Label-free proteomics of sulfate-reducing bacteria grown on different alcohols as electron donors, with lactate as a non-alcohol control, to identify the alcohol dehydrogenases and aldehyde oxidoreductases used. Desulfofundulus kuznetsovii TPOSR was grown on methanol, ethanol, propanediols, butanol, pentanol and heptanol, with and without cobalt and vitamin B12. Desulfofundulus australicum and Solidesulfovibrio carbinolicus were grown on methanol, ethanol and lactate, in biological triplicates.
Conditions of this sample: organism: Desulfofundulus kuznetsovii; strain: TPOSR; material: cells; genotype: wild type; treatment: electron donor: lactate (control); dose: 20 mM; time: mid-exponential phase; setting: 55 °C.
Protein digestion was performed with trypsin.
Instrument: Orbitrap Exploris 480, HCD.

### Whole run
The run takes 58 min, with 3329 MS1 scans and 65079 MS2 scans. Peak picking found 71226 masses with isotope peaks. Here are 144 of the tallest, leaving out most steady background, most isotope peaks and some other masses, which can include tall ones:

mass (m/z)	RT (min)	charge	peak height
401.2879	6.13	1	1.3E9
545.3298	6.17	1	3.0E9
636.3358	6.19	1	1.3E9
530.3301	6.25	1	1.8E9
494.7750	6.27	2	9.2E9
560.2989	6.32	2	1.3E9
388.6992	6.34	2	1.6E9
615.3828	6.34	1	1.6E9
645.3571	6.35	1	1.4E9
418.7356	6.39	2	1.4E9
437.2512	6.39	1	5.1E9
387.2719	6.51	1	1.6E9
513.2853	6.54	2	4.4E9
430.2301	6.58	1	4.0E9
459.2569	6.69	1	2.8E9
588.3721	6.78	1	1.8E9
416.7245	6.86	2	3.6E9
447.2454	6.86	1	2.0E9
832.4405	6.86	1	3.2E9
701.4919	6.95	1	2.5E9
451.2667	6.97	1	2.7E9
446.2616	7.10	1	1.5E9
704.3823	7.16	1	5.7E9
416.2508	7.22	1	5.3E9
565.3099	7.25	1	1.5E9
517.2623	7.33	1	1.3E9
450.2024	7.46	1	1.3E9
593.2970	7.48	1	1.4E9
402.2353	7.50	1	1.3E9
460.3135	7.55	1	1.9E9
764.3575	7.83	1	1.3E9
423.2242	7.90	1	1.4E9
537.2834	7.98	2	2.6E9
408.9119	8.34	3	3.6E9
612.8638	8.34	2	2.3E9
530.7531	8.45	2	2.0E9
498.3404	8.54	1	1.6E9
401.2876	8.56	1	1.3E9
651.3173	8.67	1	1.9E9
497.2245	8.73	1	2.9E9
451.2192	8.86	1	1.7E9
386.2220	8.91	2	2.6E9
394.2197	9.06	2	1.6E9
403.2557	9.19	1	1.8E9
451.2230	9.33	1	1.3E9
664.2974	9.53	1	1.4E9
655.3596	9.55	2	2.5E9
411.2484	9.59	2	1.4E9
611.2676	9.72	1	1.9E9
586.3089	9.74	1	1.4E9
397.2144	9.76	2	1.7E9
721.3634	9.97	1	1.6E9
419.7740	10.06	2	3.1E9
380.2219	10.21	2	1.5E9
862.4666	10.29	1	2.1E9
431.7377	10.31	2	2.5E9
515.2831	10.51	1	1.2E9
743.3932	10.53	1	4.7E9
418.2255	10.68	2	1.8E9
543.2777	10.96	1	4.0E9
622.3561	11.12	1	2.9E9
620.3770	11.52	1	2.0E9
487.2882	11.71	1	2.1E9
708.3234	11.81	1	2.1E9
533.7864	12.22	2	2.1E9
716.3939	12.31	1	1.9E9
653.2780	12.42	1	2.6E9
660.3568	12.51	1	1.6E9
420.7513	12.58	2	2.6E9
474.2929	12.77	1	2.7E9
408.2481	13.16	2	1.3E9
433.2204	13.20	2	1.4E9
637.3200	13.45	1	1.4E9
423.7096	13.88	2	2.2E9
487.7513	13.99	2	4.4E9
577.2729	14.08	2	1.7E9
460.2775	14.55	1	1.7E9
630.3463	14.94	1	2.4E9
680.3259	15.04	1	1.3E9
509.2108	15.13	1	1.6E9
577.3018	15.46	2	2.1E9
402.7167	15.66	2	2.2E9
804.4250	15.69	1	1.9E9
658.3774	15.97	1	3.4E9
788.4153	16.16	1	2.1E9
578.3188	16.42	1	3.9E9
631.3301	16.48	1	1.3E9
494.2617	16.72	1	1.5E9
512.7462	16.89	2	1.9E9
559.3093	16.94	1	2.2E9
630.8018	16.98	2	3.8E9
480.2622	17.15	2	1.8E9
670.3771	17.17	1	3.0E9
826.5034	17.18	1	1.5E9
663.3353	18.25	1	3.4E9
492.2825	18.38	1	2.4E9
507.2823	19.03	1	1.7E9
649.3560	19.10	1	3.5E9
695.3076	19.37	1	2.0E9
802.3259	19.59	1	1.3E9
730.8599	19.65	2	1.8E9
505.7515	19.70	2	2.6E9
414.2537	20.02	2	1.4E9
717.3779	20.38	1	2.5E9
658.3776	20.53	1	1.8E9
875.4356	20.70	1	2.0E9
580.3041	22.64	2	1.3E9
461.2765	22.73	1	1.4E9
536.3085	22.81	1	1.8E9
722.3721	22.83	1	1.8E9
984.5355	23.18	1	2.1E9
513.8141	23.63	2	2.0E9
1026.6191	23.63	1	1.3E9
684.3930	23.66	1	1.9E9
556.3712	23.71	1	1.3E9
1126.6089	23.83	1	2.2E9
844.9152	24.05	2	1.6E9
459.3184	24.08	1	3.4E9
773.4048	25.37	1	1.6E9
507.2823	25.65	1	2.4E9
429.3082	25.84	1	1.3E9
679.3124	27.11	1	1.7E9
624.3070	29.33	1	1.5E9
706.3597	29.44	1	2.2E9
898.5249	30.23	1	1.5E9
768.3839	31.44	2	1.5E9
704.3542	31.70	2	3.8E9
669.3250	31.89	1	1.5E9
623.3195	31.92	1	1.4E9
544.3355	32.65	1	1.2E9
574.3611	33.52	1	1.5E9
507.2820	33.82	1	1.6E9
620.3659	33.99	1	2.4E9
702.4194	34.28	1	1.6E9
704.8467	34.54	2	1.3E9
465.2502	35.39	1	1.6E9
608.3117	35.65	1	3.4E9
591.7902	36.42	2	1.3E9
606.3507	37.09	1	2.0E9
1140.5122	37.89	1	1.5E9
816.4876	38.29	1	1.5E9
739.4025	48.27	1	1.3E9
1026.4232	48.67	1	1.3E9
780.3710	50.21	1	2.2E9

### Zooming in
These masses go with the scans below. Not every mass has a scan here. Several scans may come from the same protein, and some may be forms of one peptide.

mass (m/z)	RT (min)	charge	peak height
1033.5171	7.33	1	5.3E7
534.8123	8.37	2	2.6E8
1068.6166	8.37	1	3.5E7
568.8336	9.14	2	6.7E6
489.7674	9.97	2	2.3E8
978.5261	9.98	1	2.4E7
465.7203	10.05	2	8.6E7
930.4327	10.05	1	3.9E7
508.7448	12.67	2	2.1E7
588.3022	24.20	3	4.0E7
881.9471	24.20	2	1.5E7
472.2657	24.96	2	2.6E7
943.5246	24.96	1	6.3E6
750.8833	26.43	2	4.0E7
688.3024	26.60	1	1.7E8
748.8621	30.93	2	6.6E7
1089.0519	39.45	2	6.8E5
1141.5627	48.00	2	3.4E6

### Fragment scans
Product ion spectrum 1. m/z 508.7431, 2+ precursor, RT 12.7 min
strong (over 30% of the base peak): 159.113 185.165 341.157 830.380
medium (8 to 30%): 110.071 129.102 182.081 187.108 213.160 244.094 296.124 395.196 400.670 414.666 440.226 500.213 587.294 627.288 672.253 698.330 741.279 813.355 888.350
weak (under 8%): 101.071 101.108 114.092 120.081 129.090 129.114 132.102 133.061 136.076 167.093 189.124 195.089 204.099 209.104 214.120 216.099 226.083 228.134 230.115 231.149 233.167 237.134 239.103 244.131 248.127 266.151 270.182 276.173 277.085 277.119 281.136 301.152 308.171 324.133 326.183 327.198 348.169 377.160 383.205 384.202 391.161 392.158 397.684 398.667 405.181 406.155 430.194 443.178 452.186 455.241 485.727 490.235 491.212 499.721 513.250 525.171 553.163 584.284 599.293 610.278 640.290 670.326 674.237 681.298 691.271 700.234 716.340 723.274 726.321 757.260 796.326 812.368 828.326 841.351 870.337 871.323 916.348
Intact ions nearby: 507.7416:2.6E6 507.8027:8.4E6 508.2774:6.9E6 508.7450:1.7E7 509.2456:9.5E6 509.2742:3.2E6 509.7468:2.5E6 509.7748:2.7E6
Marked peaks: y1 = 133.061 | y2 = 204.099 | y3 = 341.157 | y4 = 440.226 | y5 = 587.294 | y6 = 716.340 | y7 = 830.380 | b2 = 187.108 | b3 = 301.152 | b4 = 430.194 | y3-NH3 = 324.133 | y6-H2O = 698.330 | y7-H2O = 812.368 | y7-NH3 = 813.355 | a2 = 159.113 | internal VHA = 308.171 | internal FVH = 384.202 | internal NEF = 391.161 | internal FVHA = 455.241 | internal EFVH = 513.250 | imm(H) = 110.071 | imm(F) = 120.081
First choice: SVNEFVHAN
Estimated probability: 99%
From: CO-methylating acetyl-CoA synthase (SAMN02745219_00980, A0A1M6DN89, Desulfofundulus thermosubterraneus)

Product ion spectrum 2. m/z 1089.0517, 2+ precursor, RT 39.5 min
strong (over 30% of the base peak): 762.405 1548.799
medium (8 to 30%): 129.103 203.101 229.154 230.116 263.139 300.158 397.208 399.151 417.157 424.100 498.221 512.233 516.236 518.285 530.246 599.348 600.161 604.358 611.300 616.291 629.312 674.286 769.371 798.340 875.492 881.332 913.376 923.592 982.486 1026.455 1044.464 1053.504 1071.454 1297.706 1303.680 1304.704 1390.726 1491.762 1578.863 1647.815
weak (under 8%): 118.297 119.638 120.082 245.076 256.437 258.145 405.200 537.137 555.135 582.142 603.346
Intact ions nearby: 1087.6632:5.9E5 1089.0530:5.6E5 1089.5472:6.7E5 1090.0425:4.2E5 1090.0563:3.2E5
Marked peaks: y3 = 405.200 | y4 = 518.285 | y6 = 762.405 | y7 = 875.492 | y11 = 1303.680 | y12 = 1390.726 | y13 = 1491.762 | y14 = 1548.799 | b3 = 300.158 | b5 = 530.246 | b6 = 629.312 | y1-H2O = 129.103 | y2-H2O = 258.145 | b5-H2O = 512.233 | b6-H2O = 611.300 | b8-H2O = 769.371 | internal DE = 245.076 | imm(F) = 120.082
First choice: IADETVGTSGEEILPFLEEK
Estimated probability: 99%
From: CO-methylating acetyl-CoA synthase (SAMN02745219_00980, A0A1M6DN89, Desulfofundulus thermosubterraneus)

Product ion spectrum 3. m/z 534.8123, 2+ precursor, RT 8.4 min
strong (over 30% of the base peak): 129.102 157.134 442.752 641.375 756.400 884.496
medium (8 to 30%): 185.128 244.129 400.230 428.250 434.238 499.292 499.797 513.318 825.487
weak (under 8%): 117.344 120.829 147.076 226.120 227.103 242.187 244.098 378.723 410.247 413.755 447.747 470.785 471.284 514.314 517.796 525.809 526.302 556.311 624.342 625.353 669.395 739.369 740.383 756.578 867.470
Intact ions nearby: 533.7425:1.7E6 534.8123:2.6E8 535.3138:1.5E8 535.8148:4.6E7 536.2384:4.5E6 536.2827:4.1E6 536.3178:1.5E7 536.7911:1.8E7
Marked peaks: y1 = 147.076 | y2 = 244.129 | y3 = 400.230 | y4 = 513.318 | y5 = 641.375 | y6 = 756.400 | y7 = 884.496 | y7^2 = 442.752 | y8^2 = 499.292 | b2 = 185.128 | b4 = 428.250 | b5 = 556.311 | b6 = 669.395 | b7 = 825.487 | y2-H2O = 226.120 | y2-NH3 = 227.103 | y5-NH3 = 624.342 | y6-NH3 = 739.369 | y7-NH3 = 867.470 | y7-NH3^2 = 434.238 | a2 = 157.134 | precursor-H2O^2 = 525.809 | precursor-NH3^2 = 526.302 | internal LK = 242.187 | y8^2 M+1 = 499.797
First choice: ALKDQLRPQ
Estimated probability: 99%
From: CO-methylating acetyl-CoA synthase (SAMN02745219_00980, A0A1M6DN89, Desulfofundulus thermosubterraneus)

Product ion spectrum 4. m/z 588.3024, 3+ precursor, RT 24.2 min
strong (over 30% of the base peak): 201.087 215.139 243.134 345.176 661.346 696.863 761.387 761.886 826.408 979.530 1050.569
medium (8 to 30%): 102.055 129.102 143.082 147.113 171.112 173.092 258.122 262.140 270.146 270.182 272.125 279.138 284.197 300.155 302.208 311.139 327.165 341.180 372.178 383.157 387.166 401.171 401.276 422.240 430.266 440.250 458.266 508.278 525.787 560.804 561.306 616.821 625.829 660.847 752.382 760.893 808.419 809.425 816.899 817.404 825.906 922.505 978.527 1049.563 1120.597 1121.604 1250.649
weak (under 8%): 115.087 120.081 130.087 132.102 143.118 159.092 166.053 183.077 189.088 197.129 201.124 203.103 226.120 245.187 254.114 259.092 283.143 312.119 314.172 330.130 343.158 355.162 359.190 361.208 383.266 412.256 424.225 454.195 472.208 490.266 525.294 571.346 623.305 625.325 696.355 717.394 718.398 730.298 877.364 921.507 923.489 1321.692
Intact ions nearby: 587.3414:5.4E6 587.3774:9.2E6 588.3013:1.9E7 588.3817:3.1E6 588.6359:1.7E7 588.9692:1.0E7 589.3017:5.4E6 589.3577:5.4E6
Marked peaks: y1 = 147.113 | y2 = 262.140 | y3 = 361.208 | y4 = 508.278 | y5 = 623.305 | y7 = 808.419 | y8 = 921.507 | y9 = 978.527 | y10 = 1049.563 | y11 = 1120.597 | y11^2 = 560.804 | y12^2 = 625.325 | y13^2 = 660.847 | y14^2 = 696.355 | b2 = 243.134 | b3 = 372.178 | y1-H2O = 129.102 | y1-NH3 = 130.087 | y4-H2O = 490.266 | y16-NH3^2 = 816.899 | a2 = 215.139 | internal EAA-H2O = 254.114 | internal EAA = 272.125 | internal EEA-H2O = 312.119 | internal EEA = 330.130 | imm(E) = 102.055 | imm(F) = 120.081 | y16-NH3^2 M+1 = 817.404
First choice: LEEAAEAAGLGKDFVDK
Estimated probability: 99%
From: CO-methylating acetyl-CoA synthase (SAMN02745219_00980, A0A1M6DN89, Desulfofundulus thermosubterraneus)

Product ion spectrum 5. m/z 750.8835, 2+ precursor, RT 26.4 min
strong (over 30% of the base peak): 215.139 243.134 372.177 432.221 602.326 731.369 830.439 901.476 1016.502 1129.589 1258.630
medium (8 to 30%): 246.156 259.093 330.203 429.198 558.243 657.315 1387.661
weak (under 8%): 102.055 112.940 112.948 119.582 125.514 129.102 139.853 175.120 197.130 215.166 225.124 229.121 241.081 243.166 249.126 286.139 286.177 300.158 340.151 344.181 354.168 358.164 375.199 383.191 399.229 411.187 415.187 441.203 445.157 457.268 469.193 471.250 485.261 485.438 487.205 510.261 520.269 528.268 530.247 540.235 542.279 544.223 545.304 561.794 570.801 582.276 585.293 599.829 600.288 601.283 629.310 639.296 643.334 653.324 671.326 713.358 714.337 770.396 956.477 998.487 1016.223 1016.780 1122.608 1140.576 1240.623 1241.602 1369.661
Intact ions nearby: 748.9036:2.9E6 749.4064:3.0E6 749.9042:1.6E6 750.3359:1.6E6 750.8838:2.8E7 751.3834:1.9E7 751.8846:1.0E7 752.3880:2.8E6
Marked peaks: y1 = 175.120 | y2 = 246.156 | y3 = 375.199 | y4 = 432.221 | y5 = 545.304 | y6 = 602.326 | y7 = 731.369 | y8 = 830.439 | y9 = 901.476 | y10 = 1016.502 | y11 = 1129.589 | y12 = 1258.630 | y13 = 1387.661 | b2 = 243.134 | b3 = 372.177 | b4 = 485.261 | b5 = 600.288 | b6 = 671.326 | b7 = 770.396 | y7-H2O = 713.358 | y7-NH3 = 714.337 | y10-H2O = 998.487 | y12-H2O = 1240.623 | y12-NH3 = 1241.602 | y13-H2O = 1369.661 | b2-H2O = 225.124 | b3-H2O = 354.168 | b5-H2O = 582.276 | a2 = 215.139 | a3 = 344.181 | a4 = 457.268 | a6 = 643.334 | internal LD = 229.121 | internal EE-H2O = 241.081 | internal EE = 259.093 | internal DAV = 286.139 | internal LDA = 300.158 | internal ELD-H2O = 340.151 | internal ELD = 358.164 | internal ELDA = 429.198 | internal EELD = 487.205 | imm(E) = 102.055
First choice: IEELDAVEGIGEAR
Estimated probability: 99%
From: DNA integrity scanning protein DisA (disA, A0A1M6MKQ6, Desulfofundulus thermosubterraneus)

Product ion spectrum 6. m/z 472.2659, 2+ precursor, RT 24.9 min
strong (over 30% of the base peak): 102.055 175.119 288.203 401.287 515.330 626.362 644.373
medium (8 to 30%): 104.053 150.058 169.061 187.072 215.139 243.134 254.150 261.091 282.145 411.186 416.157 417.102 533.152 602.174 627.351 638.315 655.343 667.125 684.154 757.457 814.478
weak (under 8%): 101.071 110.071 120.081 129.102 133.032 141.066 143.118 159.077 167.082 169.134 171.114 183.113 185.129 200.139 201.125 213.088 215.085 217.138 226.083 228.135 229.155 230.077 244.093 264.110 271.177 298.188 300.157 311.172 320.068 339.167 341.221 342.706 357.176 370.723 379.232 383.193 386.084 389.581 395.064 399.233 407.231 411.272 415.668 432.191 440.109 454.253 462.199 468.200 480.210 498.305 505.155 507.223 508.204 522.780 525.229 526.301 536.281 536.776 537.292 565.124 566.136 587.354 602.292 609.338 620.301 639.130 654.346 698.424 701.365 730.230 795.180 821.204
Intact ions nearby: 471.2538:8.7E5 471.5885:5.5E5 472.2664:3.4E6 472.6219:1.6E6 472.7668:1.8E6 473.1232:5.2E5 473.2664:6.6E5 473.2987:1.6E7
Marked peaks: y1 = 175.119 | y2 = 288.203 | y3 = 401.287 | y4 = 515.330 | y5 = 644.373 | y6 = 757.457 | y6^2 = 379.232 | y7 = 814.478 | b2 = 187.072 | b3 = 300.157 | y2-NH3 = 271.177 | y4-NH3 = 498.305 | y5-H2O = 626.362 | y5-NH3 = 627.351 | y6-NH3^2 = 370.723 | y7-NH3^2 = 399.233 | b2-H2O = 169.061 | b3-H2O = 282.145 | b4-H2O = 411.186 | b5-H2O = 525.229 | b6-H2O = 638.315 | a1 = 102.055 | a2 = 159.077 | internal GL-CO = 143.118 | internal GL = 171.114 | internal NI-CO = 200.139 | internal LE-CO = 215.139 | internal EN-H2O = 226.083 | internal NI = 228.135 | internal LE = 243.134 | internal EN = 244.093 | internal LEN-H2O = 339.167 | internal NIL = 341.221 | internal LEN = 357.176
First choice: EGLENILR
Estimated probability: 98%
From: DNA integrity scanning protein DisA (disA, A0A1M6MKQ6, Desulfofundulus thermosubterraneus)

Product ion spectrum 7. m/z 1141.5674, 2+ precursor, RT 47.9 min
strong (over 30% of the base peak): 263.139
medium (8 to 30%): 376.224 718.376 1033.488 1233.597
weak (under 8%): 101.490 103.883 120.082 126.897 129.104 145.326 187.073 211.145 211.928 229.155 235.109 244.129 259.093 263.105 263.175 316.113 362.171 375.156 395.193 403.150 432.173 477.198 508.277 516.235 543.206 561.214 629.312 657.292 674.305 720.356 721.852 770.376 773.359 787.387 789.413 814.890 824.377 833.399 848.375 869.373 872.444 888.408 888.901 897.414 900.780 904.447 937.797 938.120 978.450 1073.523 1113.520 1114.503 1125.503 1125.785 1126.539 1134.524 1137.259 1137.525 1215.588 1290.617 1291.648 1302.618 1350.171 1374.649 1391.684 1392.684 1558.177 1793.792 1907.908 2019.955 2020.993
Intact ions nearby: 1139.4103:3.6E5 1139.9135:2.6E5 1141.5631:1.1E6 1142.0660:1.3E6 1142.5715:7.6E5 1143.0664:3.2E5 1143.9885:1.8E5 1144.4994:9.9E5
Marked peaks: y2 = 263.139 | y3 = 376.224 | b2 = 263.105 | b3 = 362.171 | b4 = 477.198 | b6 = 718.376 | b7 = 789.413 | b8 = 904.447 | b9 = 1033.488 | b10 = 1134.524 | b11 = 1233.597 | b12 = 1290.617 | b13 = 1391.684 | b17 = 1793.792 | b17^2 = 897.414 | b19 = 2019.955 | b11-H2O = 1215.588 | b13-NH3 = 1374.649 | b16-NH3^2 = 824.377 | b17-H2O^2 = 888.408 | b17-NH3^2 = 888.901 | a2 = 235.109 | internal AD = 187.073 | internal LP = 211.145 | internal DK = 244.129 | internal EE = 259.093 | internal ADE = 316.113 | imm(F) = 120.082 | b13 M+1 = 1392.684
First choice: DFVDKIADETVGTSGEEILPF
Estimated probability: 90%
From: CO-methylating acetyl-CoA synthase (SAMN02745219_00980, A0A1M6DN89, Desulfofundulus thermosubterraneus)

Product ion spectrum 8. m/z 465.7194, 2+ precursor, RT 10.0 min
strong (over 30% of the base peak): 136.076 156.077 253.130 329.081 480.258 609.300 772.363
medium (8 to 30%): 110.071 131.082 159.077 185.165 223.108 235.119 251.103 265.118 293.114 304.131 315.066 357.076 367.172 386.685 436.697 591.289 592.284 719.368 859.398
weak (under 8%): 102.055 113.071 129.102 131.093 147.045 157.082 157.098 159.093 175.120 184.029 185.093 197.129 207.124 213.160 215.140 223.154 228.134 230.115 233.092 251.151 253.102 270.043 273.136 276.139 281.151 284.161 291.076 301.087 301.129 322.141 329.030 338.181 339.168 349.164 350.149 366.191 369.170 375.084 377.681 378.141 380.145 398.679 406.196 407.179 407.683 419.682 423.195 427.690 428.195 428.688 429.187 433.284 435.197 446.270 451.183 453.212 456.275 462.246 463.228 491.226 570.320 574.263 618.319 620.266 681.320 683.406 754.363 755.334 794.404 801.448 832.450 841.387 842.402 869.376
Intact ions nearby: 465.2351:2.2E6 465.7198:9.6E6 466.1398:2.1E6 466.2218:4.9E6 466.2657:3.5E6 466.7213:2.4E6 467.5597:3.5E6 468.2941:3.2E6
Marked peaks: y1 = 156.077 | y2 = 253.130 | y3 = 367.172 | y4 = 480.258 | y5 = 609.300 | y6 = 772.363 | y6^2 = 386.685 | y7 = 859.398 | b2 = 159.077 | b3 = 322.141 | b4 = 451.183 | y2-H2O = 235.119 | y3-H2O = 349.164 | y3-NH3 = 350.149 | y4-H2O = 462.246 | y4-NH3 = 463.228 | y5-H2O = 591.289 | y6-NH3 = 755.334 | y6-H2O^2 = 377.681 | y7-H2O = 841.387 | b3-H2O = 304.131 | a2 = 131.082 | internal SY-CO = 223.108 | internal IN = 228.134 | internal SY-H2O = 233.092 | internal SY = 251.103 | internal YE-CO = 265.118 | internal YE = 293.114 | internal SYE = 380.145 | internal YEI = 406.196 | imm(E) = 102.055 | imm(H) = 110.071 | imm(Y) = 136.076 | y1 M+1 = 157.082
First choice: ASYEINPH
Estimated probability: 99%
From: CO-methylating acetyl-CoA synthase (SAMN02745219_00980, A0A1M6DN89, Desulfofundulus thermosubterraneus)

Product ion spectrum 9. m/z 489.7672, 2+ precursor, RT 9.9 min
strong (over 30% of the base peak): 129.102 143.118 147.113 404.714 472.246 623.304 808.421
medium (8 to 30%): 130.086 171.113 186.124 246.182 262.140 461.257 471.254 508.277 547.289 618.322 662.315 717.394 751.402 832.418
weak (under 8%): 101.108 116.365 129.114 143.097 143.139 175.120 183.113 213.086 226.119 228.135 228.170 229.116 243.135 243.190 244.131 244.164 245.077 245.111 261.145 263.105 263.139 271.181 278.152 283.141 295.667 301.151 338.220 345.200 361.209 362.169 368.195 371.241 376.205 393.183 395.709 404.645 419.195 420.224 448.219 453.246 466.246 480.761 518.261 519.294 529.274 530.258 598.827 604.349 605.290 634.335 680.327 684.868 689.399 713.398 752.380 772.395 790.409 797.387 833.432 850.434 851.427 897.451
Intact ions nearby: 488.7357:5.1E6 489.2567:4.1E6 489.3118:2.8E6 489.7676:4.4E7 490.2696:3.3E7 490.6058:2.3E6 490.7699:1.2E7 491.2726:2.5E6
Against scan 4, this peptide measures about 784.37 Da lighter. The peaks in common include that scan's y1, y2, y3, y4, y5 and y7.
Marked peaks: y1 = 147.113 | y2 = 262.140 | y3 = 361.209 | y4 = 508.277 | y5 = 623.304 | y6 = 751.402 | y6^2 = 376.205 | y7 = 808.421 | y7^2 = 404.714 | y8^2 = 461.257 | b2 = 171.113 | b3 = 228.135 | b5 = 471.254 | b6 = 618.322 | b7 = 717.394 | b8 = 832.418 | y1-H2O = 129.102 | y1-NH3 = 130.086 | y2-H2O = 244.131 | y2-NH3 = 245.111 | y5-H2O = 605.290 | y7-H2O = 790.409 | y7-H2O^2 = 395.709 | b4-H2O = 338.220 | b5-H2O = 453.246 | b6-NH3^2 = 301.151 | a2 = 143.118 | a7 = 689.399 | precursor-H2O^2 = 480.761 | internal GK = 186.124 | internal DF = 263.105 | internal DFV = 362.169 | internal GKDF = 448.219 | imm(K) = 101.108
First choice: GLGKDFVDK
Estimated probability: 99%
From: CO-methylating acetyl-CoA synthase (SAMN02745219_00980, A0A1M6DN89, Desulfofundulus thermosubterraneus)

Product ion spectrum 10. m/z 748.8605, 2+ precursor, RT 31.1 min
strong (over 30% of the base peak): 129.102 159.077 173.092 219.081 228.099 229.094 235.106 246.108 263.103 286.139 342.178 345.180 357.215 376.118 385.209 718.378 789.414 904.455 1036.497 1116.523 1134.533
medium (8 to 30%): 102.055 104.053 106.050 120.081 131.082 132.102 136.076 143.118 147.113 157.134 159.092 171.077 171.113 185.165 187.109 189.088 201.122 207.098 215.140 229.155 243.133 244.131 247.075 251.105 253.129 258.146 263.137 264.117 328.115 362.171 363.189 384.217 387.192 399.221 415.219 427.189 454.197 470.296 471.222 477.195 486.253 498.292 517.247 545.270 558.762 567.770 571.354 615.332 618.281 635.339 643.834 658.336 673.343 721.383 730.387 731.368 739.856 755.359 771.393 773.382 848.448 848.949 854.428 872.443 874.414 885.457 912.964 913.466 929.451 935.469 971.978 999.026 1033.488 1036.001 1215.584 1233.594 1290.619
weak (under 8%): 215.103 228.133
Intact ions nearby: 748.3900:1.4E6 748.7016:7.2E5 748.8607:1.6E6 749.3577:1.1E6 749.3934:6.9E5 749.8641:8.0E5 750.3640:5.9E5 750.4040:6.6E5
Relative to scan 7, the neutral mass is about 785.41 Da lighter. The peaks in common include that scan's b4, b6, b7, b8, b9, b10, b11 and b12.
Marked peaks: y1 = 106.050 | y2 = 207.098 | y3 = 264.117 | y4 = 363.189 | b2 = 263.103 | b3 = 362.171 | b4 = 477.195 | b6 = 718.378 | b7 = 789.414 | b8 = 904.455 | b9 = 1033.488 | b9^2 = 517.247 | b10 = 1134.533 | b10^2 = 567.770 | b11 = 1233.594 | b12 = 1290.619 | y2-H2O = 189.088 | y3-H2O = 246.108 | y4-H2O = 345.180 | y9-H2O = 874.414 | b10-H2O = 1116.523 | b10-H2O^2 = 558.762 | b11-H2O = 1215.584 | a2 = 235.106 | precursor-H2O^2 = 739.856 | internal TVG = 258.146 | internal DKI = 357.215 | imm(E) = 102.055 | imm(F) = 120.081
First choice: DFVDKIADETVGTS
Estimated probability: 99%
From: CO-methylating acetyl-CoA synthase (SAMN02745219_00980, A0A1M6DN89, Desulfofundulus thermosubterraneus)

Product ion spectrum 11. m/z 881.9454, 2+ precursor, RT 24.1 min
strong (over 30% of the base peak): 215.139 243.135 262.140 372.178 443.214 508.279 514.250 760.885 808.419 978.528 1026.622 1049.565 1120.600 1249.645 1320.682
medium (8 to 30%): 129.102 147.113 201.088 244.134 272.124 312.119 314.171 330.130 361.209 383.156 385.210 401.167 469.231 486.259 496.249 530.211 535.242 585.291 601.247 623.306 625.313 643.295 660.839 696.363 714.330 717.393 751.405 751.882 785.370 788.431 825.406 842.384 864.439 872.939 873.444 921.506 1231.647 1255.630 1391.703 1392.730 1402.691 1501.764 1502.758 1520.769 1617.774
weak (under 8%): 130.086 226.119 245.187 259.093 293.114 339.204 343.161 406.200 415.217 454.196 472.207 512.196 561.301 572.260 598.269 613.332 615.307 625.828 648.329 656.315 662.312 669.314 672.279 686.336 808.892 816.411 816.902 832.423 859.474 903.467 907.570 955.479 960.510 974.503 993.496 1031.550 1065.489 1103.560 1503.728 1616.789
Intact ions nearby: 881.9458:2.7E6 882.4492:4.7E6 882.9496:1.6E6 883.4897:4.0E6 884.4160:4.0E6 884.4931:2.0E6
Same neutral mass as scan 4, in a different charge state and at about the same time. The peaks in common include scan 4's y5, y7, y8, y9, y10, y11, y13^2 and y14^2.
Marked peaks: y1 = 147.113 | y2 = 262.140 | y3 = 361.209 | y4 = 508.279 | y5 = 623.306 | y6 = 751.405 | y7 = 808.419 | y8 = 921.506 | y9 = 978.528 | y10 = 1049.565 | y11 = 1120.600 | y12 = 1249.645 | y13 = 1320.682 | y13^2 = 660.839 | y14 = 1391.703 | y14^2 = 696.363 | y15 = 1520.769 | y15^2 = 760.885 | y16^2 = 825.406 | b2 = 243.135 | b3 = 372.178 | b4 = 443.214 | b5 = 514.250 | b6 = 643.295 | b7 = 714.330 | b8 = 785.370 | b9 = 842.384 | b10 = 955.479 | b13 = 1255.630 | b14 = 1402.691 | b15 = 1501.764 | b16 = 1616.789 | b16^2 = 808.892 | y1-H2O = 129.102 | y1-NH3 = 130.086 | y9-H2O = 960.510 | y10-H2O = 1031.550 | y12-H2O = 1231.647 | y15-H2O = 1502.758 | y15-NH3 = 1503.728 | y15-H2O^2 = 751.882 | y16-H2O^2 = 816.411 | y16-NH3^2 = 816.902 | a2 = 215.139 | a4 = 415.217 | a5 = 486.259 | a7 = 686.336 | precursor-H2O^2 = 872.939 | precursor-NH3^2 = 873.444 | internal EA = 201.088 | internal EE = 259.093 | internal EAA = 272.124 | internal EEA-H2O = 312.119 | internal EEA = 330.130 | internal AAEA = 343.161 | internal EEAA = 401.167
First choice: LEEAAEAAGLGKDFVDK
Estimated probability: 99%
From: CO-methylating acetyl-CoA synthase (SAMN02745219_00980, A0A1M6DN89, Desulfofundulus thermosubterraneus)

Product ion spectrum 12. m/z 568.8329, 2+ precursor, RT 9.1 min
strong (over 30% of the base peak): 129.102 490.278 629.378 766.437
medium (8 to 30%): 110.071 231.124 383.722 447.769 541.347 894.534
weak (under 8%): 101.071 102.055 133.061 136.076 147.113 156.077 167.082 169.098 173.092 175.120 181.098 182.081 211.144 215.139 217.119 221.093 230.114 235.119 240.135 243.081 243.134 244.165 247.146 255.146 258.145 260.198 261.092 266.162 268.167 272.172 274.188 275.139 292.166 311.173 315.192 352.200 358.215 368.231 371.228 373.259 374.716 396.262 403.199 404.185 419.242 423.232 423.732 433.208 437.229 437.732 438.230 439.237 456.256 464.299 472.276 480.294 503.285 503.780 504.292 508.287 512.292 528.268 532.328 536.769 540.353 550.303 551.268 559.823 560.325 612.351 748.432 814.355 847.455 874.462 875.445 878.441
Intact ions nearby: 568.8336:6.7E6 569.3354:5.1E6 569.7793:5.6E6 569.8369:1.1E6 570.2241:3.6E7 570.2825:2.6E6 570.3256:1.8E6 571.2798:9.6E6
Marked peaks: y1 = 175.120 | y2 = 272.172 | y3 = 419.242 | y4 = 532.328 | y5 = 629.378 | y5^2 = 315.192 | y6 = 766.437 | y6^2 = 383.722 | y7 = 894.534 | y7^2 = 447.769 | y8^2 = 512.292 | b2 = 243.134 | b3 = 371.228 | b4 = 508.287 | y2-NH3 = 255.146 | y5-NH3 = 612.351 | y8-H2O^2 = 503.285 | y8-NH3^2 = 503.780 | b4-H2O = 490.278 | a2 = 215.139 | a4 = 480.294 | precursor-H2O^2 = 559.823 | precursor-NH3^2 = 560.325 | internal PL = 211.144 | internal HP = 235.119 | internal EK-H2O = 240.135 | internal EK = 258.145 | internal KH = 266.162 | internal PLF = 358.215 | imm(E) = 102.055 | imm(H) = 110.071
First choice: LEKHPLFPR
Estimated probability: 99%
From: Diaminopimelate epimerase (dapF, A0A1M6BQT5, Desulfofundulus thermosubterraneus)

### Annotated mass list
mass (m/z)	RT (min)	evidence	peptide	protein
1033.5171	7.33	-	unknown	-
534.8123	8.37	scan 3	ALKDQLRPQ	CO-methylating acetyl-CoA synthase (A0A1M6DN89)
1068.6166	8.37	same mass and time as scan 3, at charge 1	ALKDQLRPQ	CO-methylating acetyl-CoA synthase (A0A1M6DN89)
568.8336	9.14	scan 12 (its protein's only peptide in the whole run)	LEKHPLFPR	dapF (rests on one peptide)
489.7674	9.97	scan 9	GLGKDFVDK	CO-methylating acetyl-CoA synthase (A0A1M6DN89)
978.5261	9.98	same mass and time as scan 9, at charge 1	GLGKDFVDK	CO-methylating acetyl-CoA synthase (A0A1M6DN89)
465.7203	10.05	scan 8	ASYEINPH	CO-methylating acetyl-CoA synthase (A0A1M6DN89)
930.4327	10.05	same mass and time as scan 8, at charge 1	ASYEINPH	CO-methylating acetyl-CoA synthase (A0A1M6DN89)
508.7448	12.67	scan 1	SVNEFVHAN	CO-methylating acetyl-CoA synthase (A0A1M6DN89)
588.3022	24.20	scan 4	LEEAAEAAGLGKDFVDK	CO-methylating acetyl-CoA synthase (A0A1M6DN89)
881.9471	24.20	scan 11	LEEAAEAAGLGKDFVDK	CO-methylating acetyl-CoA synthase (A0A1M6DN89)
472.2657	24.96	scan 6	EGLENILR	disA
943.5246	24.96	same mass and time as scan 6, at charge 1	EGLENILR	disA
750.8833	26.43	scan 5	IEELDAVEGIGEAR	disA
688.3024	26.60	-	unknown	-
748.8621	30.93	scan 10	DFVDKIADETVGTS	CO-methylating acetyl-CoA synthase (A0A1M6DN89)
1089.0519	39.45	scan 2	IADETVGTSGEEILPFLEEK	CO-methylating acetyl-CoA synthase (A0A1M6DN89)
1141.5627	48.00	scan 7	DFVDKIADETVGTSGEEILPF	CO-methylating acetyl-CoA synthase (A0A1M6DN89)

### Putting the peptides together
- Scans 1, 2, 3, 4, 7, 8, 9, 10 and 11: 8 peptides of CO-methylating acetyl-CoA synthase (SAMN02745219_00980, A0A1M6DN89, Desulfofundulus thermosubterraneus). These scans cover residues 541-548, 569-577 and 676-721 of its 732 residues.
- Scans 5 and 6: 2 peptides of DNA integrity scanning protein DisA (disA, A0A1M6MKQ6, Desulfofundulus thermosubterraneus). These scans cover residues 20-27 and 318-331 of its 351 residues.